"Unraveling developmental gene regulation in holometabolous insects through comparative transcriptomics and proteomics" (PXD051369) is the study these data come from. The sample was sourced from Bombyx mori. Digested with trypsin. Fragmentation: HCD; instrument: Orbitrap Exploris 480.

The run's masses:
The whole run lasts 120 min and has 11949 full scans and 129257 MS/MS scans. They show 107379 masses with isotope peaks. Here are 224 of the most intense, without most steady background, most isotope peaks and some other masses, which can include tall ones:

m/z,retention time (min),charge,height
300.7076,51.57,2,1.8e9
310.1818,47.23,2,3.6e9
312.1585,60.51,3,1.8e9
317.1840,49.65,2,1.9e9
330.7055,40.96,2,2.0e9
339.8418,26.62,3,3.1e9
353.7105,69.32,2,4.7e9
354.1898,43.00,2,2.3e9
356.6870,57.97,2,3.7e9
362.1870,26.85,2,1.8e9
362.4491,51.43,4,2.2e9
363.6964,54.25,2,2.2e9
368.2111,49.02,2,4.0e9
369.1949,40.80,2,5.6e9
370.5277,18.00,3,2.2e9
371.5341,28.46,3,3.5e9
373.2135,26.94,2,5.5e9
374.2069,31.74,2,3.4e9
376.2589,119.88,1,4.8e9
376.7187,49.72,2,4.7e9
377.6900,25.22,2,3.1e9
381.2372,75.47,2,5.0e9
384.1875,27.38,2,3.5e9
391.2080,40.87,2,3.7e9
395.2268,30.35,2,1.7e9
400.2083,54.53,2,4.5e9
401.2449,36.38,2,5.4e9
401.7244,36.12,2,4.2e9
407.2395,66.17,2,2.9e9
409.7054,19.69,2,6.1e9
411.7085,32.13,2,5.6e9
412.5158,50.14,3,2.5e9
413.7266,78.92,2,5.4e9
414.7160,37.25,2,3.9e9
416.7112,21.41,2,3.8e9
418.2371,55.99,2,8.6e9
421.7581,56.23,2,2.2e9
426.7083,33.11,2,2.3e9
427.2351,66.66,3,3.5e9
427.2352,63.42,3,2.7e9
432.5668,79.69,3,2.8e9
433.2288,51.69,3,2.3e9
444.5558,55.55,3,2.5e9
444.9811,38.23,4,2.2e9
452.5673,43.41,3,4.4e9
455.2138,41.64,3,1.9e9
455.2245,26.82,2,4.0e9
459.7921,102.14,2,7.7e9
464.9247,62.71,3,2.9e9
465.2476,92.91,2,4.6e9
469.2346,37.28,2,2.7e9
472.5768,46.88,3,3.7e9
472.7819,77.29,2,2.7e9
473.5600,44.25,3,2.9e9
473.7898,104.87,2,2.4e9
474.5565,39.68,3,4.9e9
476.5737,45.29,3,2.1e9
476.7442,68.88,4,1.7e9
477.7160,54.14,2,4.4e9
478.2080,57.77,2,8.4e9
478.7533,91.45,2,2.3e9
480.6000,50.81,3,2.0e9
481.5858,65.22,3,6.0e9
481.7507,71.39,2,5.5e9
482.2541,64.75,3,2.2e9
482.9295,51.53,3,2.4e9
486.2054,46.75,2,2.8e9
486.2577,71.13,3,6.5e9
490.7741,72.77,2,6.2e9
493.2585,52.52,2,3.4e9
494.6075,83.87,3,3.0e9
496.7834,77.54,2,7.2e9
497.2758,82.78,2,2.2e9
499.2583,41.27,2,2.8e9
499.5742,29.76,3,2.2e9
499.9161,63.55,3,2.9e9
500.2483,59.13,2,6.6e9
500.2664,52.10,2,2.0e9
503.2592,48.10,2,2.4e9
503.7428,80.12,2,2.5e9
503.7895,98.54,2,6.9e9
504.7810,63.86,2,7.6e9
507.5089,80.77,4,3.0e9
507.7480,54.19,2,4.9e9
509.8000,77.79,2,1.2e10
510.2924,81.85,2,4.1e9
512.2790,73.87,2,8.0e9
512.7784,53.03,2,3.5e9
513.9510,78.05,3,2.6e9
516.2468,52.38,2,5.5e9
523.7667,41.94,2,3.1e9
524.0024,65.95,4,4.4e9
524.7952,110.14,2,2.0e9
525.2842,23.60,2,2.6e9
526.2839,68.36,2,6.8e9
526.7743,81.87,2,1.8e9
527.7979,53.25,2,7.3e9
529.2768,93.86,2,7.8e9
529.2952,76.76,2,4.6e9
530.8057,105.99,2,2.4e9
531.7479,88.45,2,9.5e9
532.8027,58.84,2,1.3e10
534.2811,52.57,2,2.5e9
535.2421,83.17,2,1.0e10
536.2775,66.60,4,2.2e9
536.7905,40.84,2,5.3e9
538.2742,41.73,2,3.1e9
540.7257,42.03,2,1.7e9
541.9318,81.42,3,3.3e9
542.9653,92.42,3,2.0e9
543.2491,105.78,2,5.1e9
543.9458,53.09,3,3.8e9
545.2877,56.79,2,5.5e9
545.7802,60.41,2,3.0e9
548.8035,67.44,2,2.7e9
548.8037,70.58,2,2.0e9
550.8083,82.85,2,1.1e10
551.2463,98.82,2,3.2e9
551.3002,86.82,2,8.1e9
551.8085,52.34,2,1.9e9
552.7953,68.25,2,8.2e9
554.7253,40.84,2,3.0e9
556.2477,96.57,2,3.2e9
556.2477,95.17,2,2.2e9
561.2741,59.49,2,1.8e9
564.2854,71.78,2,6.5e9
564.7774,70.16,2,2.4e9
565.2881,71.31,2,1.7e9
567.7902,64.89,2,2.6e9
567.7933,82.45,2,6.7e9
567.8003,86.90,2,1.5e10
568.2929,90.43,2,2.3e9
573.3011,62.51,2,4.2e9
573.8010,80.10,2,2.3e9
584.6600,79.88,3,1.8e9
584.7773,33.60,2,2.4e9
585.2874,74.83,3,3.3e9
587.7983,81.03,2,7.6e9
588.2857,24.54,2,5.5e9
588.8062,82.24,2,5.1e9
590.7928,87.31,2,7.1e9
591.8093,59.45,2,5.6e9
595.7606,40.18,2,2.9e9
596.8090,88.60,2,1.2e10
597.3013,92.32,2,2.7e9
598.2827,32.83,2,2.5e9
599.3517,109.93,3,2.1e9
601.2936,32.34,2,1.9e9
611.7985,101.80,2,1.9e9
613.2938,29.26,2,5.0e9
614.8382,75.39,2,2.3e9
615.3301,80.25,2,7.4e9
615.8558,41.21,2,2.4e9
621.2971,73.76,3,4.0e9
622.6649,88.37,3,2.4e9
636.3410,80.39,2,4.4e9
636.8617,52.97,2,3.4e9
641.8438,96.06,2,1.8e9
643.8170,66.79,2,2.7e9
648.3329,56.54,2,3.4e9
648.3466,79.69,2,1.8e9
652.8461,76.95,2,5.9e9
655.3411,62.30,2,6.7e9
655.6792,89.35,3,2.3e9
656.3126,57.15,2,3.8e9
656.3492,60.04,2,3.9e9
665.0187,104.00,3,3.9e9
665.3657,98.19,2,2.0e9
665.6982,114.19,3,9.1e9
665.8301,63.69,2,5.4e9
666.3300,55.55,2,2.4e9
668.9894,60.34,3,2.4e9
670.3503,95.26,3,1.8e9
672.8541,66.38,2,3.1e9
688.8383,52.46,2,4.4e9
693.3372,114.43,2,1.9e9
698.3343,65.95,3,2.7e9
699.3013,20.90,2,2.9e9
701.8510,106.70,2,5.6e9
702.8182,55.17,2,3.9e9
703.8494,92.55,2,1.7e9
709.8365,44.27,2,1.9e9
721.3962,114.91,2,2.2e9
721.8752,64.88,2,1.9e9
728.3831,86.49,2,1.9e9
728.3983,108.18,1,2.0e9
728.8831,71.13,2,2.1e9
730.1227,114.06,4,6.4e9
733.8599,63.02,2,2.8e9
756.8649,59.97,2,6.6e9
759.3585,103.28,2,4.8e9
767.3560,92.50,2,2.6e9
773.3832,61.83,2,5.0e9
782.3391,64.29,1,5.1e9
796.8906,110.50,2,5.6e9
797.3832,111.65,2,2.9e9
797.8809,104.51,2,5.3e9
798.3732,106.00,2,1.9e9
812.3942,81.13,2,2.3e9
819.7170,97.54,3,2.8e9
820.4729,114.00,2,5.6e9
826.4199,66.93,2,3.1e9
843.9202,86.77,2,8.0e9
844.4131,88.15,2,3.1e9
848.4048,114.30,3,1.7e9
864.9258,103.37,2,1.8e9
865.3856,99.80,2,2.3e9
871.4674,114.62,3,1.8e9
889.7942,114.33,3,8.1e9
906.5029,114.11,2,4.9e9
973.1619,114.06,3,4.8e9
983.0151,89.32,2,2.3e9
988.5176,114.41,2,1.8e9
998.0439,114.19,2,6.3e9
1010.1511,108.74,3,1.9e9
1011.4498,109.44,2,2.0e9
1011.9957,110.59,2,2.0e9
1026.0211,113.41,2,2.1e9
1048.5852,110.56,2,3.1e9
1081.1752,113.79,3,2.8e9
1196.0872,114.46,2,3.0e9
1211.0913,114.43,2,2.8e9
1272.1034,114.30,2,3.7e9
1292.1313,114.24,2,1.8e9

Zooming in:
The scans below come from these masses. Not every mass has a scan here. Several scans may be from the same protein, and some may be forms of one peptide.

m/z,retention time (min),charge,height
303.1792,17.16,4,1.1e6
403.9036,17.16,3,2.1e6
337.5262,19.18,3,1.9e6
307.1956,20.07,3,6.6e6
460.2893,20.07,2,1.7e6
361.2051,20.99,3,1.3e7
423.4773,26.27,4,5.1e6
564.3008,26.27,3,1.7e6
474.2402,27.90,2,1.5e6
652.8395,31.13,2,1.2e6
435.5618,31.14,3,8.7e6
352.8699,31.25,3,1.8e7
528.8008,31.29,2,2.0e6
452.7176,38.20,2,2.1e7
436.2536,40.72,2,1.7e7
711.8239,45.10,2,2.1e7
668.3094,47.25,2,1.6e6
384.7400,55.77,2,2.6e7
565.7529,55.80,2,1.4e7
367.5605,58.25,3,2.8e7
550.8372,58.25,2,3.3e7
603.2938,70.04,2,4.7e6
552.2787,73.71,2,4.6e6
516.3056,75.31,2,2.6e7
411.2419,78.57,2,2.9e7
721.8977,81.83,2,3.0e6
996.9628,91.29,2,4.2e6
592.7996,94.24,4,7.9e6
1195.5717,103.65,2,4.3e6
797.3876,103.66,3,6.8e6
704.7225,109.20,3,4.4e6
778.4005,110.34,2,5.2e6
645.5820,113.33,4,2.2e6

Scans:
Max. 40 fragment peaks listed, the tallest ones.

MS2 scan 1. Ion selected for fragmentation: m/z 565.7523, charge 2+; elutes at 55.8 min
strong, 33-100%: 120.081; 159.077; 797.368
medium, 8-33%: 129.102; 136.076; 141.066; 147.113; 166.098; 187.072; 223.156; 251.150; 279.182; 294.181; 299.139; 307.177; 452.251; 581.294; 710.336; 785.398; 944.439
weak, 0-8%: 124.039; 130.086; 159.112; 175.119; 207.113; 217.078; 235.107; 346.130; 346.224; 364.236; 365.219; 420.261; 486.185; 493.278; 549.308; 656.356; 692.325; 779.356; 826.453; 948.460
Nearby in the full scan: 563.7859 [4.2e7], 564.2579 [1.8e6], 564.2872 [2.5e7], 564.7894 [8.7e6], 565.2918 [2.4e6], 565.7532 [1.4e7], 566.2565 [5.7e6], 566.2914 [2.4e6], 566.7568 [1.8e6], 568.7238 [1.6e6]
Candidate peptides:
#1 GEFSEESAFK | 0.99
Source protein: Fibronectin type-III domain-containing protein (A0A8R2AMD7)
Annotation:
120.081,Imm-F
797.368,y7
159.077,a2
187.072,b2
944.439,y8
710.336,y6
294.181,y2
147.113,y1
452.251,y4
581.294,y5
129.102,y1-18
207.113,internal-FS-28
365.219,y3
235.107,internal-FS
130.086,y1-17
779.356,y7-18
692.325,y6-18

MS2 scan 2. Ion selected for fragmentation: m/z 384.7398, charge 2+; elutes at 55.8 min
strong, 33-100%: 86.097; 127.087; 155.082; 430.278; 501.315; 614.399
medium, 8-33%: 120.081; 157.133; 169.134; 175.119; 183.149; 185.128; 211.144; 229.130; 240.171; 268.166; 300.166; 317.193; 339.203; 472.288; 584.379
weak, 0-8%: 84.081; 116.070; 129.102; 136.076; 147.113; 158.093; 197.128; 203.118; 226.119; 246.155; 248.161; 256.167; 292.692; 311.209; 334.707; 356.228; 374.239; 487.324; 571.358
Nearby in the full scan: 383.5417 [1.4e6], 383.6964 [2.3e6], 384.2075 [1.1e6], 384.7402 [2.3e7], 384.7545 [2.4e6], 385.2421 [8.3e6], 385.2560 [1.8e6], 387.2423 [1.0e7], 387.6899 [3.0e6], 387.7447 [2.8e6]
Candidate peptides:
#1 GPLALAAR | 0.90
Annotation:
155.082,b2
501.315,y5
127.087,a2
614.399,y6
430.278,y4
86.097,Imm-L/I
175.119,y1
317.193,y3
268.166,b3
183.149,internal-PL-28
157.133,internal-LA-28
339.203,b4
229.130,y2-17
300.166,y3-17
240.171,a3
185.128,internal-LA
211.144,internal-PL
311.209,a4
158.093,y1-17
246.155,y2
256.167,internal-ALA
356.228,y7^2

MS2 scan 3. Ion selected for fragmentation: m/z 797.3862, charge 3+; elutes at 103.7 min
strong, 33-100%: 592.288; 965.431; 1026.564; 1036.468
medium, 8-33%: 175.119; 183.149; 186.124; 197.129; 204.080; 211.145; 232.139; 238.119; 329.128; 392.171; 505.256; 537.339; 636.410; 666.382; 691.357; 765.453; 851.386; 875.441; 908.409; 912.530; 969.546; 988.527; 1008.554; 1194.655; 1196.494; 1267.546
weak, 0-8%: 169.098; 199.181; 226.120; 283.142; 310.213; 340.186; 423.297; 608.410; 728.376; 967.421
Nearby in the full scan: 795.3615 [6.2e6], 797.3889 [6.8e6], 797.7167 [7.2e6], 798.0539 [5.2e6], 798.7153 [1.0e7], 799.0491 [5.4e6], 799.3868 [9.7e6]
Candidate peptides:
#1 VPIIGGVEFGGPAC(cam)AGGC(cam)VSIC(cam)GR | 0.99
Source protein: Chorion class A (BmCho-73, A0A0K2S3L8)
Annotation:
965.431,y9
1026.564,b11
1036.468,y10
592.288,y5
1196.494,y11
908.409,y8
691.357,y6
392.171,y3
851.386,y7
765.453,b8
505.256,y4
175.119,y1
183.149,internal-PI-28
636.410,b7
537.339,b6
232.139,y2
211.145,internal-PI
1194.655,b13
197.129,b2
1267.546,y12
1008.554,b11-18
329.128,internal-PAC(cam)
969.546,b10
310.213,b3
423.297,b4
283.142,internal-GGPA
169.098,internal-PA
226.120,internal-GPA
608.410,a7

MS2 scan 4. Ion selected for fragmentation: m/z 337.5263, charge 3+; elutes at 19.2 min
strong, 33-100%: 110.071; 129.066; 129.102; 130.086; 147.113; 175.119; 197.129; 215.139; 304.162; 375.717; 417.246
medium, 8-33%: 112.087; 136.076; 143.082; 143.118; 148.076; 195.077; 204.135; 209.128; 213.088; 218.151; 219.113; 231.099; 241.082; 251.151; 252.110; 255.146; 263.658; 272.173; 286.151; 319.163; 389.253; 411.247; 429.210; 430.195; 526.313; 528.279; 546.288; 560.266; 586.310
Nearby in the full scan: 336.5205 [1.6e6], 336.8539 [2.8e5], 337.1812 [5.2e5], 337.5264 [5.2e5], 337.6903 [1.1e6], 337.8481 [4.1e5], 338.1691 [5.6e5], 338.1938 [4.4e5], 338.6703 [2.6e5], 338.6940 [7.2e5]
Candidate peptides:
#1 EIELHNKK | 0.90
Source protein: 40S ribosomal protein S7 (692716, A0A8R2M6H9)
Annotation:
129.102,y1-18
110.071,Imm-H
147.113,y1
215.139,a2
375.717,y6-18^2
130.086,y1-17
263.658,y4^2
526.313,y4
255.146,y4-17^2
389.253,y3

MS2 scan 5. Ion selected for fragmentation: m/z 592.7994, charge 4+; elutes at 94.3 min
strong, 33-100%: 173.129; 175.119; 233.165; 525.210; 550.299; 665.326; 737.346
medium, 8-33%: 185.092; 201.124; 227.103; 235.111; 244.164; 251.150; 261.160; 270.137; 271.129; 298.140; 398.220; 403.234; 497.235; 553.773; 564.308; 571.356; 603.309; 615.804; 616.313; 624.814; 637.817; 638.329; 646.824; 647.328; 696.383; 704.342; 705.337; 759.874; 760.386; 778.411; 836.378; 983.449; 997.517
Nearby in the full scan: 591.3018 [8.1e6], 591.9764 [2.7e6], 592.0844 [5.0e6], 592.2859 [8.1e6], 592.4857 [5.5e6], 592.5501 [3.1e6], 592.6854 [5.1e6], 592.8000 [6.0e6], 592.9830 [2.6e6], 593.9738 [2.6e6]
Candidate peptides:
#1 FIHSENQHLVSPEALDFLDR at M+1 | 0.99
Source protein: Casein kinase II subunit alpha (692502, A0A8R2C7Z9)
Annotation:
665.326,y5
550.299,y4
175.119,y1
233.165,a2
647.328,b11^2+i
403.234,y3
497.235,b8^2
251.150,internal-IH
646.824,b11^2
298.140,internal-PEA
227.103,internal-PE
778.411,y6
553.773,b9^2
637.817,b11-18^2
759.874,b13^2
185.092,internal-SP
603.309,b10^2
261.160,b2
398.220,b3

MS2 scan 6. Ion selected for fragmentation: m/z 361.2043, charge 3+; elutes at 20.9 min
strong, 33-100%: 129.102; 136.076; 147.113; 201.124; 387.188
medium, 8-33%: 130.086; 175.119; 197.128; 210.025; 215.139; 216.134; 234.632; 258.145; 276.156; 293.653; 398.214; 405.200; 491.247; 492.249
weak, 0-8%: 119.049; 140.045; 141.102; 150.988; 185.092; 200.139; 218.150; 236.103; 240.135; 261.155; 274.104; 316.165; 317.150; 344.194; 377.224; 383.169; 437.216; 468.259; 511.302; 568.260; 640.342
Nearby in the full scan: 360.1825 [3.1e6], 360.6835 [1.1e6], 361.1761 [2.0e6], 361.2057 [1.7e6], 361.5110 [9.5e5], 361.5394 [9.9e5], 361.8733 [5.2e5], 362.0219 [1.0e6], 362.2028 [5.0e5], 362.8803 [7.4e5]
Candidate peptides:
#1 AKEIELHNK | 0.99
Source protein: 40S ribosomal protein S7 (692716, A0A8R2M6H9)
Annotation:
129.102,y1-18
147.113,y1
130.086,y1-17
398.214,y3
261.155,y2
640.342,y5
511.302,y4
200.139,b2

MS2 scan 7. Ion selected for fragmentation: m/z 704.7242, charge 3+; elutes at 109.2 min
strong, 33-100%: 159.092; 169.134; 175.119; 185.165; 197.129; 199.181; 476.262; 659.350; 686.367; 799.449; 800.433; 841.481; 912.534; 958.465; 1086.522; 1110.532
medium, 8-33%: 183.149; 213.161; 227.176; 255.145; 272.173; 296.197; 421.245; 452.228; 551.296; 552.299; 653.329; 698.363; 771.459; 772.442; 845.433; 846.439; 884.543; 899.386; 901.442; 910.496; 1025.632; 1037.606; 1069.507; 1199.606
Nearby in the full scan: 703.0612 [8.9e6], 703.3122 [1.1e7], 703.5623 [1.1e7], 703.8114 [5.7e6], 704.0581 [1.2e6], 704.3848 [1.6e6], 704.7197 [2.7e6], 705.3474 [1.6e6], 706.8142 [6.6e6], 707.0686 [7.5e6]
Candidate peptides:
#1 IRFPDGILLQGTFSVYER at M+1 | 0.90
Source protein: UBX domain-containing protein (A0A8R2CA10)
Annotation:
912.534,b8
958.465,y8
799.449,b7
175.119,y1
1086.522,y9
686.367,b6
653.329,y5
1069.507,y9-17
884.543,a8
771.459,a7
901.442,y7
1199.606,y10

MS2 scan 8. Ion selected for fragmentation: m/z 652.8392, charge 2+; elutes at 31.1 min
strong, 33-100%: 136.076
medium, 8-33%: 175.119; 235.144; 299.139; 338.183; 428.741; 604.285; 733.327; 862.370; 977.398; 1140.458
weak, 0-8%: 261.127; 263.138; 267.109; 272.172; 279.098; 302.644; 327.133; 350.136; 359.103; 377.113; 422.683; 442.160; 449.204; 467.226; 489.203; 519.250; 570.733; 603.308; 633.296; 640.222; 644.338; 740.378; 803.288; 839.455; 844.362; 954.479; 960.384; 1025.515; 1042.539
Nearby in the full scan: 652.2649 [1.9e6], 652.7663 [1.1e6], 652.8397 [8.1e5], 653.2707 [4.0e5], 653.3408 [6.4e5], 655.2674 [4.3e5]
Candidate peptides:
#1 VYADVNSQRPR | 0.99
Source protein: Casein kinase II subunit alpha (692502, A0A8R2C7Z9)
Annotation:
136.076,Imm-Y
428.741,y7^2
175.119,y1
235.144,a2
1025.515,y9-17
263.138,b2
272.172,y2
603.308,y10^2
740.378,y6-17
449.204,b4
954.479,y8-17
839.455,y7-17
1042.539,y9
350.136,internal-YAD
Looks chimeric with: YYDEEHEYR/2 at m/z 652.27, with b2 327.133, y2 338.183, b3 442.160, y3 467.226, y4 604.285, y5 733.327, y6 862.370, y7 977.398, y8 1140.458

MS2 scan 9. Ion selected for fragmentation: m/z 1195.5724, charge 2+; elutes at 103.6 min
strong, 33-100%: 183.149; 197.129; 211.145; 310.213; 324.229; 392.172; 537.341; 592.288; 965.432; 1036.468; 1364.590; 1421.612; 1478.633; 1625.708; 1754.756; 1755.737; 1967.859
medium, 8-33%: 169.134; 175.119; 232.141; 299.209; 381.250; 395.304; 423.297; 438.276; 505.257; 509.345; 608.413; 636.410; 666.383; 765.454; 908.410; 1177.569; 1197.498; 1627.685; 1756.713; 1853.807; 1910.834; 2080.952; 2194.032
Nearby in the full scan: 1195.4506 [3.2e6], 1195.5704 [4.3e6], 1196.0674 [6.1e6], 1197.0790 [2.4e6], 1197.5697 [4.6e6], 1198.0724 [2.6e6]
Same neutral mass as scan 3, at another charge and at about the same time. Shared peaks include scan 3's y1, y2, y3, y4, y5, y8, y9 and y10.
Candidate peptides:
#1 VPIIGGVEFGGPAC(cam)AGGC(cam)VSIC(cam)GR | 0.99
Source protein: Chorion class A (BmCho-73, A0A0K2S3L8)
Annotation:
1478.633,y15
1967.859,y20
197.129,b2
310.213,b3
1754.756,y17
1625.708,y16
1364.590,y13
1421.612,y14
211.145,internal-PI
392.172,y3
324.229,internal-PII
965.432,y9
537.341,b6
592.288,y5
183.149,internal-PI-28
1036.468,y10
169.134,a2
423.297,b4
1910.834,y19
636.410,b7
765.454,b8
395.304,a4
608.413,a7
2080.952,y21
232.141,y2
509.345,a6
175.119,y1
381.250,internal-PIIG
908.410,y8
505.257,y4
1853.807,y18
2194.032,y22

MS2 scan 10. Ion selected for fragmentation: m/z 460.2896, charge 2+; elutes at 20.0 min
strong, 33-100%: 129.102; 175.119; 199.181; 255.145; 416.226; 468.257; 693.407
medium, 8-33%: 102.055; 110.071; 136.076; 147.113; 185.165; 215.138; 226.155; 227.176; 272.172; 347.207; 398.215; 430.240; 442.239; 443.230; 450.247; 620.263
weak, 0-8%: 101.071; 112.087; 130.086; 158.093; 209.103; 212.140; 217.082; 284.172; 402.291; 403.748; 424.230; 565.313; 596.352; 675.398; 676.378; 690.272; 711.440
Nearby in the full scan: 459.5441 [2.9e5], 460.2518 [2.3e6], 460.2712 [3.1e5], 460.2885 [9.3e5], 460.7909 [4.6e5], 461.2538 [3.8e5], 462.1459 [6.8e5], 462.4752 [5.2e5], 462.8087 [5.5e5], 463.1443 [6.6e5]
Candidate peptides:
#1 ILPKPSHK | 0.99
Source protein: 40S ribosomal protein S7 (692716, A0A8R2M6H9)
Annotation:
129.102,y1-18
468.257,y4
693.407,y6
199.181,a2
347.207,y6^2
147.113,y1
110.071,Imm-H
227.176,b2
450.247,y4-18
130.086,y1-17
675.398,y6-18
284.172,y2
596.352,y5
403.748,y7^2
676.378,y6-17

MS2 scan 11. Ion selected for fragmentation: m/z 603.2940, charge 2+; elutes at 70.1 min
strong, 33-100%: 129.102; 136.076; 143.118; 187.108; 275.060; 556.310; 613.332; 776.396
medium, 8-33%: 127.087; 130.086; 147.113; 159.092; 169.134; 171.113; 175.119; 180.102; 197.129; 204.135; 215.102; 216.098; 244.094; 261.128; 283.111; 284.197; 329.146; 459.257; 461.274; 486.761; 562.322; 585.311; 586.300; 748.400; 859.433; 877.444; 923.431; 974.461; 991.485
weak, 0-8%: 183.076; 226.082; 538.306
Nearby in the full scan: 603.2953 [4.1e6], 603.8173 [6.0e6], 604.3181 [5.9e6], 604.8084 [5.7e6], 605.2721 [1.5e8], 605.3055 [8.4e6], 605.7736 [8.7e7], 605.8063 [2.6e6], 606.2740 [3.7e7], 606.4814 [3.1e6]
Candidate peptides:
#1 DVNEWTSNLK | 0.99
Source protein: Glycosyl transferase CAP10 domain-containing protein (A0A8R2AGT5)
Annotation:
187.108,a2
129.102,y1-18
147.113,y1
562.322,y5
748.400,y6
991.485,y8
215.102,b2
859.433,y7-18
130.086,y1-17
461.274,y4
159.092,Imm-W
877.444,y7
329.146,b3
974.461,y8-17
Looks chimeric with: GILM(ox)YGPPGTGK/2 at m/z 603.81, with b2 171.113, y2 204.135, b3 284.197, y5 459.257, y6 556.310, y7 613.332, y8 776.396, y9 923.431

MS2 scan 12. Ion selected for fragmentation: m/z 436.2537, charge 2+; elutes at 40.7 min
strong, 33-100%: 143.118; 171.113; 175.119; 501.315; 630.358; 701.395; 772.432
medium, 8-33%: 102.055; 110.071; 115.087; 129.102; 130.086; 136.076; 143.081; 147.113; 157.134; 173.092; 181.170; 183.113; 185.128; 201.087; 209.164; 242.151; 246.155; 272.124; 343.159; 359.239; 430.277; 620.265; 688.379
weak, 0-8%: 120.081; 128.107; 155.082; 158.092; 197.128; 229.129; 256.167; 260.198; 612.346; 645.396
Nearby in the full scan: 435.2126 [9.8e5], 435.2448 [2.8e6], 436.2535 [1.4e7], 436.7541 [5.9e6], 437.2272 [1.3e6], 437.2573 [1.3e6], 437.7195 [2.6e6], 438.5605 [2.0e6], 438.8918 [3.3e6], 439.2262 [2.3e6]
Candidate peptides:
#1 VAAEAALAR | 0.99
Source protein: UBX domain-containing protein (A0A8R2CA10)
Annotation:
701.395,y7
143.118,a2
171.113,b2
501.315,y5
772.432,y8
630.358,y6
175.119,y1
430.277,y4
157.134,internal-AL-28
201.087,internal-AE
272.124,internal-AAE
143.081,internal-AA
242.151,b3
173.092,internal-AE-28
115.087,internal-AA-28
359.239,y3
185.128,internal-AL
343.159,internal-AAEA
102.055,Imm-E
246.155,y2
158.092,y1-17
256.167,internal-AAL
229.129,y2-17
612.346,y6-18

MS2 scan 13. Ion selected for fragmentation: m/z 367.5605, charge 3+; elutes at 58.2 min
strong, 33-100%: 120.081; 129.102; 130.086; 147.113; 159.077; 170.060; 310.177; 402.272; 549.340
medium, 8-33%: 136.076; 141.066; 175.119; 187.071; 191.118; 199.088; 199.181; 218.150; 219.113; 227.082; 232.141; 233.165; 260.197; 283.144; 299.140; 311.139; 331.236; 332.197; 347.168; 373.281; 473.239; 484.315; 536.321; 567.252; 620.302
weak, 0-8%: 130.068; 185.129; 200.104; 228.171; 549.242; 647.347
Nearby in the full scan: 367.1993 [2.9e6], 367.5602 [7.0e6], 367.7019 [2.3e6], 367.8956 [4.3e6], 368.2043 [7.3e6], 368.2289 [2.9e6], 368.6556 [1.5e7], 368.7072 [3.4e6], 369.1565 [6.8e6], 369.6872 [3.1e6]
Candidate peptides:
#1 VKLDGSQLIK | 0.90
Source protein: 40S ribosomal protein S7 (692716, A0A8R2M6H9)
Annotation:
129.102,y1-18
147.113,y1
130.086,y1-17
260.197,y2
484.315,y4-17
373.281,y3
228.171,b2

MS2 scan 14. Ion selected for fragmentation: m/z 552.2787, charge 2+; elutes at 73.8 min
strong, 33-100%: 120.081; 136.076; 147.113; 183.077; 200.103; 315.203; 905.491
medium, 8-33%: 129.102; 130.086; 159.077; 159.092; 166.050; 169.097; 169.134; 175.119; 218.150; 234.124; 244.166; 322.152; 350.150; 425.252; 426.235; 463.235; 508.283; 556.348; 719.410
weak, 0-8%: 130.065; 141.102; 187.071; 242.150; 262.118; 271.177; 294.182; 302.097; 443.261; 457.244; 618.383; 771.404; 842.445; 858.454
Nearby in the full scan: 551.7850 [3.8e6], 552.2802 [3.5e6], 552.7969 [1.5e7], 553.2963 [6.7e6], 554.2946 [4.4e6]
Candidate peptides:
#1 NFAASGVYFK | 0.99
Source protein: UBX domain-containing protein (A0A8R2CA10)
Annotation:
147.113,y1
120.081,Imm-F
136.076,Imm-Y
129.102,y1-18
234.124,a2
130.086,y1-17
842.445,y8
262.118,b2
294.182,y2
457.244,y3
771.404,y7
Looks chimeric with: AQWYLQPAK/2 at m/z 552.80, with b2 200.103, y2 218.150, y3 315.203, y4 443.261, y5 556.348, y6 719.410, y7 905.491

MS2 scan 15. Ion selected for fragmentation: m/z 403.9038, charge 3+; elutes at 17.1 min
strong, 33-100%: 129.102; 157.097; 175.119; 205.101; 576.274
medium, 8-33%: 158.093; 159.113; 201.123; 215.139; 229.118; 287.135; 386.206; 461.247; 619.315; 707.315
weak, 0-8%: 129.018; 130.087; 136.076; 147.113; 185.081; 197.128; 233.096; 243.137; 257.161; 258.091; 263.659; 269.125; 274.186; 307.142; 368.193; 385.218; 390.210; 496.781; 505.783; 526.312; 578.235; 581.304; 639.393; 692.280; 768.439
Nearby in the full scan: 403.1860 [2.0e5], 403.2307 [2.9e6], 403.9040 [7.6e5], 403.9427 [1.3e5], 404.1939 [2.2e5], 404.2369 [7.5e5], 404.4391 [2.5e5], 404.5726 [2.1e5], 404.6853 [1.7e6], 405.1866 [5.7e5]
Relative to scan 6, this peptide measures about 128.10 Da heavier. Shared peaks include that scan's y1. Moved by the same mass: scan 6's y3 to 526.312 (y4 here), y4 to 639.393 (y5 here), y5 to 768.439 (y6 here).
Candidate peptides:
#1 AKEIELHNKK | 0.90
Source protein: 40S ribosomal protein S7 (692716, A0A8R2M6H9)
Annotation:
129.102,y1-18
526.312,y4
147.113,y1
130.087,y1-17
496.781,y8-18^2
768.439,y6
505.783,y8^2
263.659,y4^2
639.393,y5
Looks chimeric with: TMDASQR/2 at m/z 404.68, with y1 175.119, b2 233.096, y3 390.210, y4 461.247, y5 576.274, y6 707.315

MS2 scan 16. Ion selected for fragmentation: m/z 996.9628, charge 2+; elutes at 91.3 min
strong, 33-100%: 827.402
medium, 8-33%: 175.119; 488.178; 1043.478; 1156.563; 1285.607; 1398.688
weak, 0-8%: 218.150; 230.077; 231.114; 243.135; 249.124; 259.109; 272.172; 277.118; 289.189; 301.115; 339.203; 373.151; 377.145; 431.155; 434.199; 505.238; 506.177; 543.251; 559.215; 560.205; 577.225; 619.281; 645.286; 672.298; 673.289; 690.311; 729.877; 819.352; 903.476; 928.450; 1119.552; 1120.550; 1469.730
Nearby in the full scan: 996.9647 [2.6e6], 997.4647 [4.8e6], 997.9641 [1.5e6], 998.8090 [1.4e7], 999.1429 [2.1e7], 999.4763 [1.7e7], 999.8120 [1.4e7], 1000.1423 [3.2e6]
Candidate peptides: no reliable match

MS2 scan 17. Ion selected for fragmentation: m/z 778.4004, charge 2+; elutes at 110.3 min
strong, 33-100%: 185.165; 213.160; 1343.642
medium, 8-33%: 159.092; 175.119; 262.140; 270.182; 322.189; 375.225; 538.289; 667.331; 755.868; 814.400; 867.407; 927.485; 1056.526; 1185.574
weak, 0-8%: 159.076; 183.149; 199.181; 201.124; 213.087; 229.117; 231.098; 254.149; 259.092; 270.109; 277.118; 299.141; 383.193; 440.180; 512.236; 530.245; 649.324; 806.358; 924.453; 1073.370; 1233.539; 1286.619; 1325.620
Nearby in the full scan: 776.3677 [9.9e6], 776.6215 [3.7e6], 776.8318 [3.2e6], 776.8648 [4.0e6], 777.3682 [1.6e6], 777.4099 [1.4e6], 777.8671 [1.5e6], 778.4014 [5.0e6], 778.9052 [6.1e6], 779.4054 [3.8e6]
Candidate peptides:
#1 VLGTEELFEYLDK | 0.99
Source protein: Casein kinase II subunit alpha (692502, A0A8R2C7Z9)
Annotation:
185.165,a2
1343.642,y11
213.160,b2
814.400,y6
538.289,y4
927.485,y7
1056.526,y8
262.140,y2
1185.574,y9
667.331,y5
375.225,y3
270.182,b3
1325.620,y11-18
277.118,internal-FE
1286.619,y10
259.092,internal-EE
440.180,internal-FEY
201.124,internal-LD-28
649.324,y5-18
159.076,internal-GT
213.087,internal-TE-18
231.098,internal-TE
229.117,internal-LD

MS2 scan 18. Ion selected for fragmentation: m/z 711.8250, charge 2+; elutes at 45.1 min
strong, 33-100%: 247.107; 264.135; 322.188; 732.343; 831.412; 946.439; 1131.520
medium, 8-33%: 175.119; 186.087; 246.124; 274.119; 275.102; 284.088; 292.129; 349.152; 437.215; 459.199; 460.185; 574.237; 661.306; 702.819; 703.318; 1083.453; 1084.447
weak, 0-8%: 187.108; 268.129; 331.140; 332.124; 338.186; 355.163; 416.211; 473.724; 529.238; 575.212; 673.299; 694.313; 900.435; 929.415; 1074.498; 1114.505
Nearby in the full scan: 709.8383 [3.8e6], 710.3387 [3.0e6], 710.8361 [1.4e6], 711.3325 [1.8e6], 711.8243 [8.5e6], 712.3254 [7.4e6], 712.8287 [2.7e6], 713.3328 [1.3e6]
Candidate peptides: unassigned

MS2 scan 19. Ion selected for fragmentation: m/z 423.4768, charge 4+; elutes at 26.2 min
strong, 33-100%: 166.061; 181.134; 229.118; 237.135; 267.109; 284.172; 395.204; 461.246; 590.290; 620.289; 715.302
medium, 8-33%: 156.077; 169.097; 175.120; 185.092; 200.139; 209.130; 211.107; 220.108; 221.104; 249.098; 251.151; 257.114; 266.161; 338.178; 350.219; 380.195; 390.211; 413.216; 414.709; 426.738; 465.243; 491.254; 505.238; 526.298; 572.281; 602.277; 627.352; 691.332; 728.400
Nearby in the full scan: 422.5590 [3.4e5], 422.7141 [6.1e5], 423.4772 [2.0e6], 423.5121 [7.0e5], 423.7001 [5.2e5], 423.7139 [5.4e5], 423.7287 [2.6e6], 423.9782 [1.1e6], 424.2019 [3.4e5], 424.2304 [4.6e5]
Candidate peptides:
#1 VHLDKNQQTTIEHK | 0.99
Source protein: 40S ribosomal protein S7 (692716, A0A8R2M6H9)
Annotation:
237.135,b2
284.172,y2
395.204,y3-18
413.216,y3
526.298,y4
266.161,y2-18
465.243,b4
627.352,y5
380.195,internal-IEH
350.219,b3
728.400,y6

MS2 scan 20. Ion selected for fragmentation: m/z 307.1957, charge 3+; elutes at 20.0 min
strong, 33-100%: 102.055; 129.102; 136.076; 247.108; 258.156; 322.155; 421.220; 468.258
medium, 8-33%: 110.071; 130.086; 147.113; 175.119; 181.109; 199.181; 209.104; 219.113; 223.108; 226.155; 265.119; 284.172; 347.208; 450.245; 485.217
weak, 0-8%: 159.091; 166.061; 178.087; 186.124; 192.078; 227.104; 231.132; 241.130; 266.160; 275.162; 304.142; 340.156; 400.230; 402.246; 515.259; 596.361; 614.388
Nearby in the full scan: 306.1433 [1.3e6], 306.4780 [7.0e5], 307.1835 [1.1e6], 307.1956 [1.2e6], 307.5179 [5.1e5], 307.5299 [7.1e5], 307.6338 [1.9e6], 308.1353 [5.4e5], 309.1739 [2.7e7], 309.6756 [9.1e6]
The same neutral mass as scan 10, at another charge and at about the same time. Recurring here: scan 10's y1, y2, y4 and y6^2.
Candidate peptides:
#1 ILPKPSHK | 0.99
Source protein: 40S ribosomal protein S7 (692716, A0A8R2M6H9)
Annotation:
129.102,y1-18
322.155,internal-PSH
468.258,y4
110.071,Imm-H
199.181,a2
147.113,y1
450.245,y4-18
130.086,y1-17
347.208,y6^2
284.172,y2
266.160,y2-18
304.142,internal-PSH-18

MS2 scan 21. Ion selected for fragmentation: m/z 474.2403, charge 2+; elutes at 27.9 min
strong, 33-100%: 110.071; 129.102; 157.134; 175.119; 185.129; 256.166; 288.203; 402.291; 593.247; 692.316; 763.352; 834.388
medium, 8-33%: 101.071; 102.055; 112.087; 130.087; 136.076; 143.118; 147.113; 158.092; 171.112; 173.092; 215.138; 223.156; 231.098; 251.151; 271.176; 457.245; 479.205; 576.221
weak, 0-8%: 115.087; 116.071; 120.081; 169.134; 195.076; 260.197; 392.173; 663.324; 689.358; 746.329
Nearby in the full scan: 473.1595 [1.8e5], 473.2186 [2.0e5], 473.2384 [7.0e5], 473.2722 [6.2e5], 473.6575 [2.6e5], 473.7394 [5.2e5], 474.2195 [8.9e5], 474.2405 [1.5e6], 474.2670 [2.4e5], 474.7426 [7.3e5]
Candidate peptides:
#1 IAAVNSC(cam)GR | 0.99
Source protein: Fibronectin type-III domain-containing protein (A0A8R2AMD7)
Annotation:
763.352,y7
185.129,b2
593.247,y5
175.119,y1
834.388,y8
157.134,a2
692.316,y6
256.166,b3
143.118,internal-AV-28
479.205,y4
158.092,y1-17
171.112,internal-AV
576.221,y5-17
112.087,Imm-R-17
231.098,y4-18^2
746.329,y7-17
392.173,y3

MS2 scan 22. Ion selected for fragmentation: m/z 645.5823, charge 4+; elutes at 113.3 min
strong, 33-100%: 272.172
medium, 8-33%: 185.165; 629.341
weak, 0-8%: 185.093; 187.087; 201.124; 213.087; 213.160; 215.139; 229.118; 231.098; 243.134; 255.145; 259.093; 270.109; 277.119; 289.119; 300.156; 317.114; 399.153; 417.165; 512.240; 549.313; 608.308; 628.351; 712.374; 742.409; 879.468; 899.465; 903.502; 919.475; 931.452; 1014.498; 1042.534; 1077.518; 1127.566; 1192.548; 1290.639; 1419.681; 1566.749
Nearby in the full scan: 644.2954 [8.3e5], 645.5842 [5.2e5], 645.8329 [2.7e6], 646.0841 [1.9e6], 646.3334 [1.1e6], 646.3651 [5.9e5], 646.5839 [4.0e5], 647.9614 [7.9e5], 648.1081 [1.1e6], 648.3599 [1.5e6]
Candidate peptides:
#1 VLGTEELFEYLDKYHIELDPR | 0.90
Source protein: Casein kinase II subunit alpha (692502, A0A8R2C7Z9)
Annotation:
272.172,y2
185.165,a2
213.160,b2
213.087,internal-DP
255.145,y2-17
259.093,internal-EE
417.165,internal-GTEE
185.093,internal-DP-28
201.124,internal-LD-28
229.118,internal-LD
243.134,internal-EL
879.468,y7
215.139,internal-EL-28
231.098,internal-TE
277.119,internal-FE
1042.534,y8

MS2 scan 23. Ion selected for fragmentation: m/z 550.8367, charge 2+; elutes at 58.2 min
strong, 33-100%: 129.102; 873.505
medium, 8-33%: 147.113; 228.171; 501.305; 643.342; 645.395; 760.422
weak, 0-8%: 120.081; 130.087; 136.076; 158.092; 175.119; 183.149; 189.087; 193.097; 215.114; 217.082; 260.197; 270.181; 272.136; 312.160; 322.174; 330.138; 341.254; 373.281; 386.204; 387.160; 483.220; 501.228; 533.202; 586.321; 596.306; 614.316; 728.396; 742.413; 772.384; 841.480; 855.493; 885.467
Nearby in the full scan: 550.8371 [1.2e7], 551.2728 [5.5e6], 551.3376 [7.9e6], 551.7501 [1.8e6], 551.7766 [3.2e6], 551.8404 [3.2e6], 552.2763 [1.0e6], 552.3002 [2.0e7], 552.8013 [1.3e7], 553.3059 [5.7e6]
Same neutral mass as scan 13, at another charge and at about the same time. Shared peaks include that scan's b2, y1, y2 and y3.
Candidate peptides:
#1 VKLDGSQLIK | 0.99
Source protein: 40S ribosomal protein S7 (692716, A0A8R2M6H9)
Annotation:
129.102,y1-18
873.505,y8
760.422,y7
228.171,b2
645.395,y6
147.113,y1
501.305,y9^2
130.087,y1-17
341.254,b3
260.197,y2
742.413,y7-18
728.396,b7
373.281,y3
386.204,internal-GSQL
855.493,y8-18
841.480,b8

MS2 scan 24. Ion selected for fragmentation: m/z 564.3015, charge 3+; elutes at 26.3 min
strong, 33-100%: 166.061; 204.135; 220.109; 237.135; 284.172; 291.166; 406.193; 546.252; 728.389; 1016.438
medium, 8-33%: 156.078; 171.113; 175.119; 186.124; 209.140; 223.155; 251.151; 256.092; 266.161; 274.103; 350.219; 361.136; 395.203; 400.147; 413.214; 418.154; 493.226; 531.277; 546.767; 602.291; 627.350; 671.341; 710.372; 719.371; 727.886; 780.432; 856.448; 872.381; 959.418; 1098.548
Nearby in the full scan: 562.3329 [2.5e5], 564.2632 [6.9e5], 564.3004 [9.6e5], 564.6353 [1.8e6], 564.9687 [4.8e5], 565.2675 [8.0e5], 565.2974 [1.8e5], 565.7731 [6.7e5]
The same neutral mass as scan 19, at another charge and at about the same time. The peaks in common include scan 19's b2, b3, y2, y3, y5 and y6.
Candidate peptides:
#1 VHLDKNQQTTIEHK | 0.99
Source protein: 40S ribosomal protein S7 (692716, A0A8R2M6H9)
Annotation:
237.135,b2
728.389,y6
284.172,y2
209.140,a2
727.886,y12^2
266.161,y2-18
350.219,b3
627.350,y5
413.214,y3
531.277,y13^3
395.203,y3-18
671.341,y11^2
719.371,y12-17^2
856.448,y7
1098.548,y9

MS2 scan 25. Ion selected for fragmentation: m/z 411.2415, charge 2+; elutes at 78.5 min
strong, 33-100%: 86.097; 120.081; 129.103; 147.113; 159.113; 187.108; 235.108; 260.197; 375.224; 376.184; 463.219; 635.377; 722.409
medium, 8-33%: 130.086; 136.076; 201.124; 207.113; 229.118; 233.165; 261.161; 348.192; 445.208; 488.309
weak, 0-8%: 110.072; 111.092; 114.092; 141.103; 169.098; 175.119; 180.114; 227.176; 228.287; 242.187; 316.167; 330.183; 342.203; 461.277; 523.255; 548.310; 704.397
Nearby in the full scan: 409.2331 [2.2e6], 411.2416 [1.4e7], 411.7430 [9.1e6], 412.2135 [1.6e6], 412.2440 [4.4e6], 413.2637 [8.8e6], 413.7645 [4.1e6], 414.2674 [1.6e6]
Candidate peptides:
#1 VSFIDIK | 0.98
Source protein: Vacuolar ATP synthase subunit S1 (101741915, A0A8R2M6D9)
Annotation:
260.197,y2
722.409,y6
120.081,Imm-F
159.113,a2
147.113,y1
86.097,Imm-L/I
463.219,internal-SFID
376.184,internal-FID
235.108,internal-SF
375.224,y3
635.377,y5
187.108,b2
129.103,y1-18
207.113,internal-SF-28
488.309,y4
233.165,internal-FI-28
130.086,y1-17
261.161,internal-FI
348.192,internal-SFI
201.124,internal-ID-28
229.118,internal-ID
242.187,y2-18
316.167,b3-18
704.397,y6-18
169.098,b2-18
330.183,internal-SFI-18
342.203,internal-IDI

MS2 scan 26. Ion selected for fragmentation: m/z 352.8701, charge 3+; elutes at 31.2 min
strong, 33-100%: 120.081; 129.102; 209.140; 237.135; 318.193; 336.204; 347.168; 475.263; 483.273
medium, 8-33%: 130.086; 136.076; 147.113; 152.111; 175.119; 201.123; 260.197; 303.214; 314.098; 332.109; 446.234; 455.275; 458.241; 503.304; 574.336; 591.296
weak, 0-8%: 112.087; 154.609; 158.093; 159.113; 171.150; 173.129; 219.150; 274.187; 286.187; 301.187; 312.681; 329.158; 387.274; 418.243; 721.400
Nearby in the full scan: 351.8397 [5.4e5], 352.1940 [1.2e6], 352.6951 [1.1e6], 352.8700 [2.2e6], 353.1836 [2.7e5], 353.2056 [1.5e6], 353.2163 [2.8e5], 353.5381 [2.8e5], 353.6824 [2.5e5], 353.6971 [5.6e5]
Candidate peptides:
#1 HVVFVGDRK | 0.99
Source protein: 40S ribosomal protein S7 (692716, A0A8R2M6H9)
Annotation:
120.081,Imm-F
475.263,y4
336.204,b3
129.102,y1-18
209.140,a2
237.135,b2
318.193,b3-18
483.273,b4
147.113,y1
130.086,y1-17
303.214,y2
574.336,y5
455.275,a4
152.111,y2^2
458.241,y4-17
721.400,y6
418.243,y3
329.158,internal-GDR
286.187,y2-17
112.087,Imm-R-17

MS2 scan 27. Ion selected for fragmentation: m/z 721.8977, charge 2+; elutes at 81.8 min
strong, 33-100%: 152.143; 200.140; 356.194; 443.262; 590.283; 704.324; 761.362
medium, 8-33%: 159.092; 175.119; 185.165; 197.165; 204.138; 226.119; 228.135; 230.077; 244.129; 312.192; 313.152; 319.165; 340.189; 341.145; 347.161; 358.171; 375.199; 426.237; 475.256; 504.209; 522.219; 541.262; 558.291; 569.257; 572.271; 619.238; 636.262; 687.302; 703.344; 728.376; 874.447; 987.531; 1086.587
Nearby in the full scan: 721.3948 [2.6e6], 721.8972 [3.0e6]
Candidate peptides:
#1 NLQVLLPSQAAC(cam)K at M+1 | 0.90
Source protein: UBX domain-containing protein (A0A8R2CA10)
Annotation:
761.362,y7
200.140,a2
356.194,b3
228.135,b2
987.531,y9
874.447,y8
358.171,internal-SQAA
313.152,internal-PSQ
426.237,internal-LPSQ

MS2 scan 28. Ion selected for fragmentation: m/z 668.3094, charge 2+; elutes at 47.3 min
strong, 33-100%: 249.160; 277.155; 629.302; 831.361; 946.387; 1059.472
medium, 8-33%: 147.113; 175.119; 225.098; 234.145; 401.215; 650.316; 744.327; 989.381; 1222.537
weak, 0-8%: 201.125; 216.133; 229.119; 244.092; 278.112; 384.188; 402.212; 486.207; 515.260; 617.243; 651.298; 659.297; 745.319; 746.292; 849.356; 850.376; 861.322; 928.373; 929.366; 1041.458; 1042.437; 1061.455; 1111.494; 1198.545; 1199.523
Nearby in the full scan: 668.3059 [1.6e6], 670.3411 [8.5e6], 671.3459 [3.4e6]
Candidate peptides:
#1 HSNFMEDQISK | 0.90
Source protein: Vacuolar ATP synthase subunit S1 (101741915, A0A8R2M6D9)
Annotation:
234.145,y2
225.098,b2
147.113,y1
989.381,b8
861.322,b7
1198.545,y10
746.292,b6
659.297,p-18^2
617.243,b5
216.133,y2-18
486.207,b4

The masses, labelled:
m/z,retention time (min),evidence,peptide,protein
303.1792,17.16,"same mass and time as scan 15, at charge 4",AKEIELHNKK,40S ribosomal protein S7 (A0A8R2M6H9)
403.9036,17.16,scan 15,AKEIELHNKK,40S ribosomal protein S7 (A0A8R2M6H9)
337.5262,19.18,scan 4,EIELHNKK,40S ribosomal protein S7 (A0A8R2M6H9)
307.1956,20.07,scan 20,ILPKPSHK,40S ribosomal protein S7 (A0A8R2M6H9)
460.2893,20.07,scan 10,ILPKPSHK,40S ribosomal protein S7 (A0A8R2M6H9)
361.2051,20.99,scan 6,AKEIELHNK,40S ribosomal protein S7 (A0A8R2M6H9)
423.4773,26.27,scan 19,VHLDKNQQTTIEHK,40S ribosomal protein S7 (A0A8R2M6H9)
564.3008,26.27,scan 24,VHLDKNQQTTIEHK,40S ribosomal protein S7 (A0A8R2M6H9)
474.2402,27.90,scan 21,IAAVNSC(cam)GR,Fibronectin type-III domain-containing protein (A0A8R2AMD7)
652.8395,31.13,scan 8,VYADVNSQRPR,Casein kinase II subunit alpha (A0A8R2C7Z9)
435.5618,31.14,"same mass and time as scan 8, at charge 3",VYADVNSQRPR,Casein kinase II subunit alpha (A0A8R2C7Z9)
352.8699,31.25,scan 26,HVVFVGDRK,40S ribosomal protein S7 (A0A8R2M6H9)
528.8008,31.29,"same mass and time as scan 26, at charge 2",HVVFVGDRK,40S ribosomal protein S7 (A0A8R2M6H9)
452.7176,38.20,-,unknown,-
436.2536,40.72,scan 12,VAAEAALAR,UBX domain-containing protein (A0A8R2CA10)
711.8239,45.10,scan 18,unknown,-
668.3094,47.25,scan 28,HSNFMEDQISK,Vacuolar ATP synthase subunit S1 (A0A8R2M6D9)
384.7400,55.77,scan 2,GPLALAAR,-
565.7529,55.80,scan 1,GEFSEESAFK,Fibronectin type-III domain-containing protein (A0A8R2AMD7)
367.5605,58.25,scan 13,VKLDGSQLIK,40S ribosomal protein S7 (A0A8R2M6H9)
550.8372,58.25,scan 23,VKLDGSQLIK,40S ribosomal protein S7 (A0A8R2M6H9)
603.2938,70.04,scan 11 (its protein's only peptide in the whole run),DVNEWTSNLK,Glycosyl transferase CAP10 domain-containing protein (A0A8R2AGT5) (rests on one peptide)
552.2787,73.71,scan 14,NFAASGVYFK,UBX domain-containing protein (A0A8R2CA10)
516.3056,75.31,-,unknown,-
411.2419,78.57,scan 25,VSFIDIK,Vacuolar ATP synthase subunit S1 (A0A8R2M6D9)
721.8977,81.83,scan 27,NLQVLLPSQAAC(cam)K at M+1,UBX domain-containing protein (A0A8R2CA10)
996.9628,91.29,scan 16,unknown,-
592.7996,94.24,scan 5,FIHSENQHLVSPEALDFLDR at M+1,Casein kinase II subunit alpha (A0A8R2C7Z9)
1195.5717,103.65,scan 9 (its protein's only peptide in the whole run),VPIIGGVEFGGPAC(cam)AGGC(cam)VSIC(cam)GR,BmCho-73 (rests on one peptide)
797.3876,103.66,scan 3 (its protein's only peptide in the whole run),VPIIGGVEFGGPAC(cam)AGGC(cam)VSIC(cam)GR,BmCho-73 (rests on one peptide)
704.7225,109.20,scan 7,IRFPDGILLQGTFSVYER at M+1,UBX domain-containing protein (A0A8R2CA10)
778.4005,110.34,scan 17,VLGTEELFEYLDK,Casein kinase II subunit alpha (A0A8R2C7Z9)
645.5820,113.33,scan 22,VLGTEELFEYLDKYHIELDPR,Casein kinase II subunit alpha (A0A8R2C7Z9)

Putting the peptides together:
- Scans 1 and 21: 2 peptides of Fibronectin type-III domain-containing protein (A0A8R2AMD7). These scans cover residues 454-472 of its 615 residues.
- Scans 4, 6, 10, 13, 15, 19, 20, 23, 24 and 26: 7 peptides of 40S ribosomal protein S7 (692716, A0A8R2M6H9). These scans cover residues 45-54, 87-103 and 142-165 of its 190 residues.
- Scans 5, 8, 17 and 22: 4 peptides of Casein kinase II subunit alpha (692502, A0A8R2C7Z9). These scans cover residues 39-49, 276-296 and 312-331 of its 381 residues.
- Scans 7, 12, 14 and 27: 4 peptides of UBX domain-containing protein (A0A8R2CA10). These scans cover residues 56-64, 117-126, 275-287 and 343-360 of its 443 residues.
- Scans 25 and 28: 2 peptides of Vacuolar ATP synthase subunit S1 (101741915, A0A8R2M6D9). These scans cover residues 160-170 and 324-330 of its 402 residues.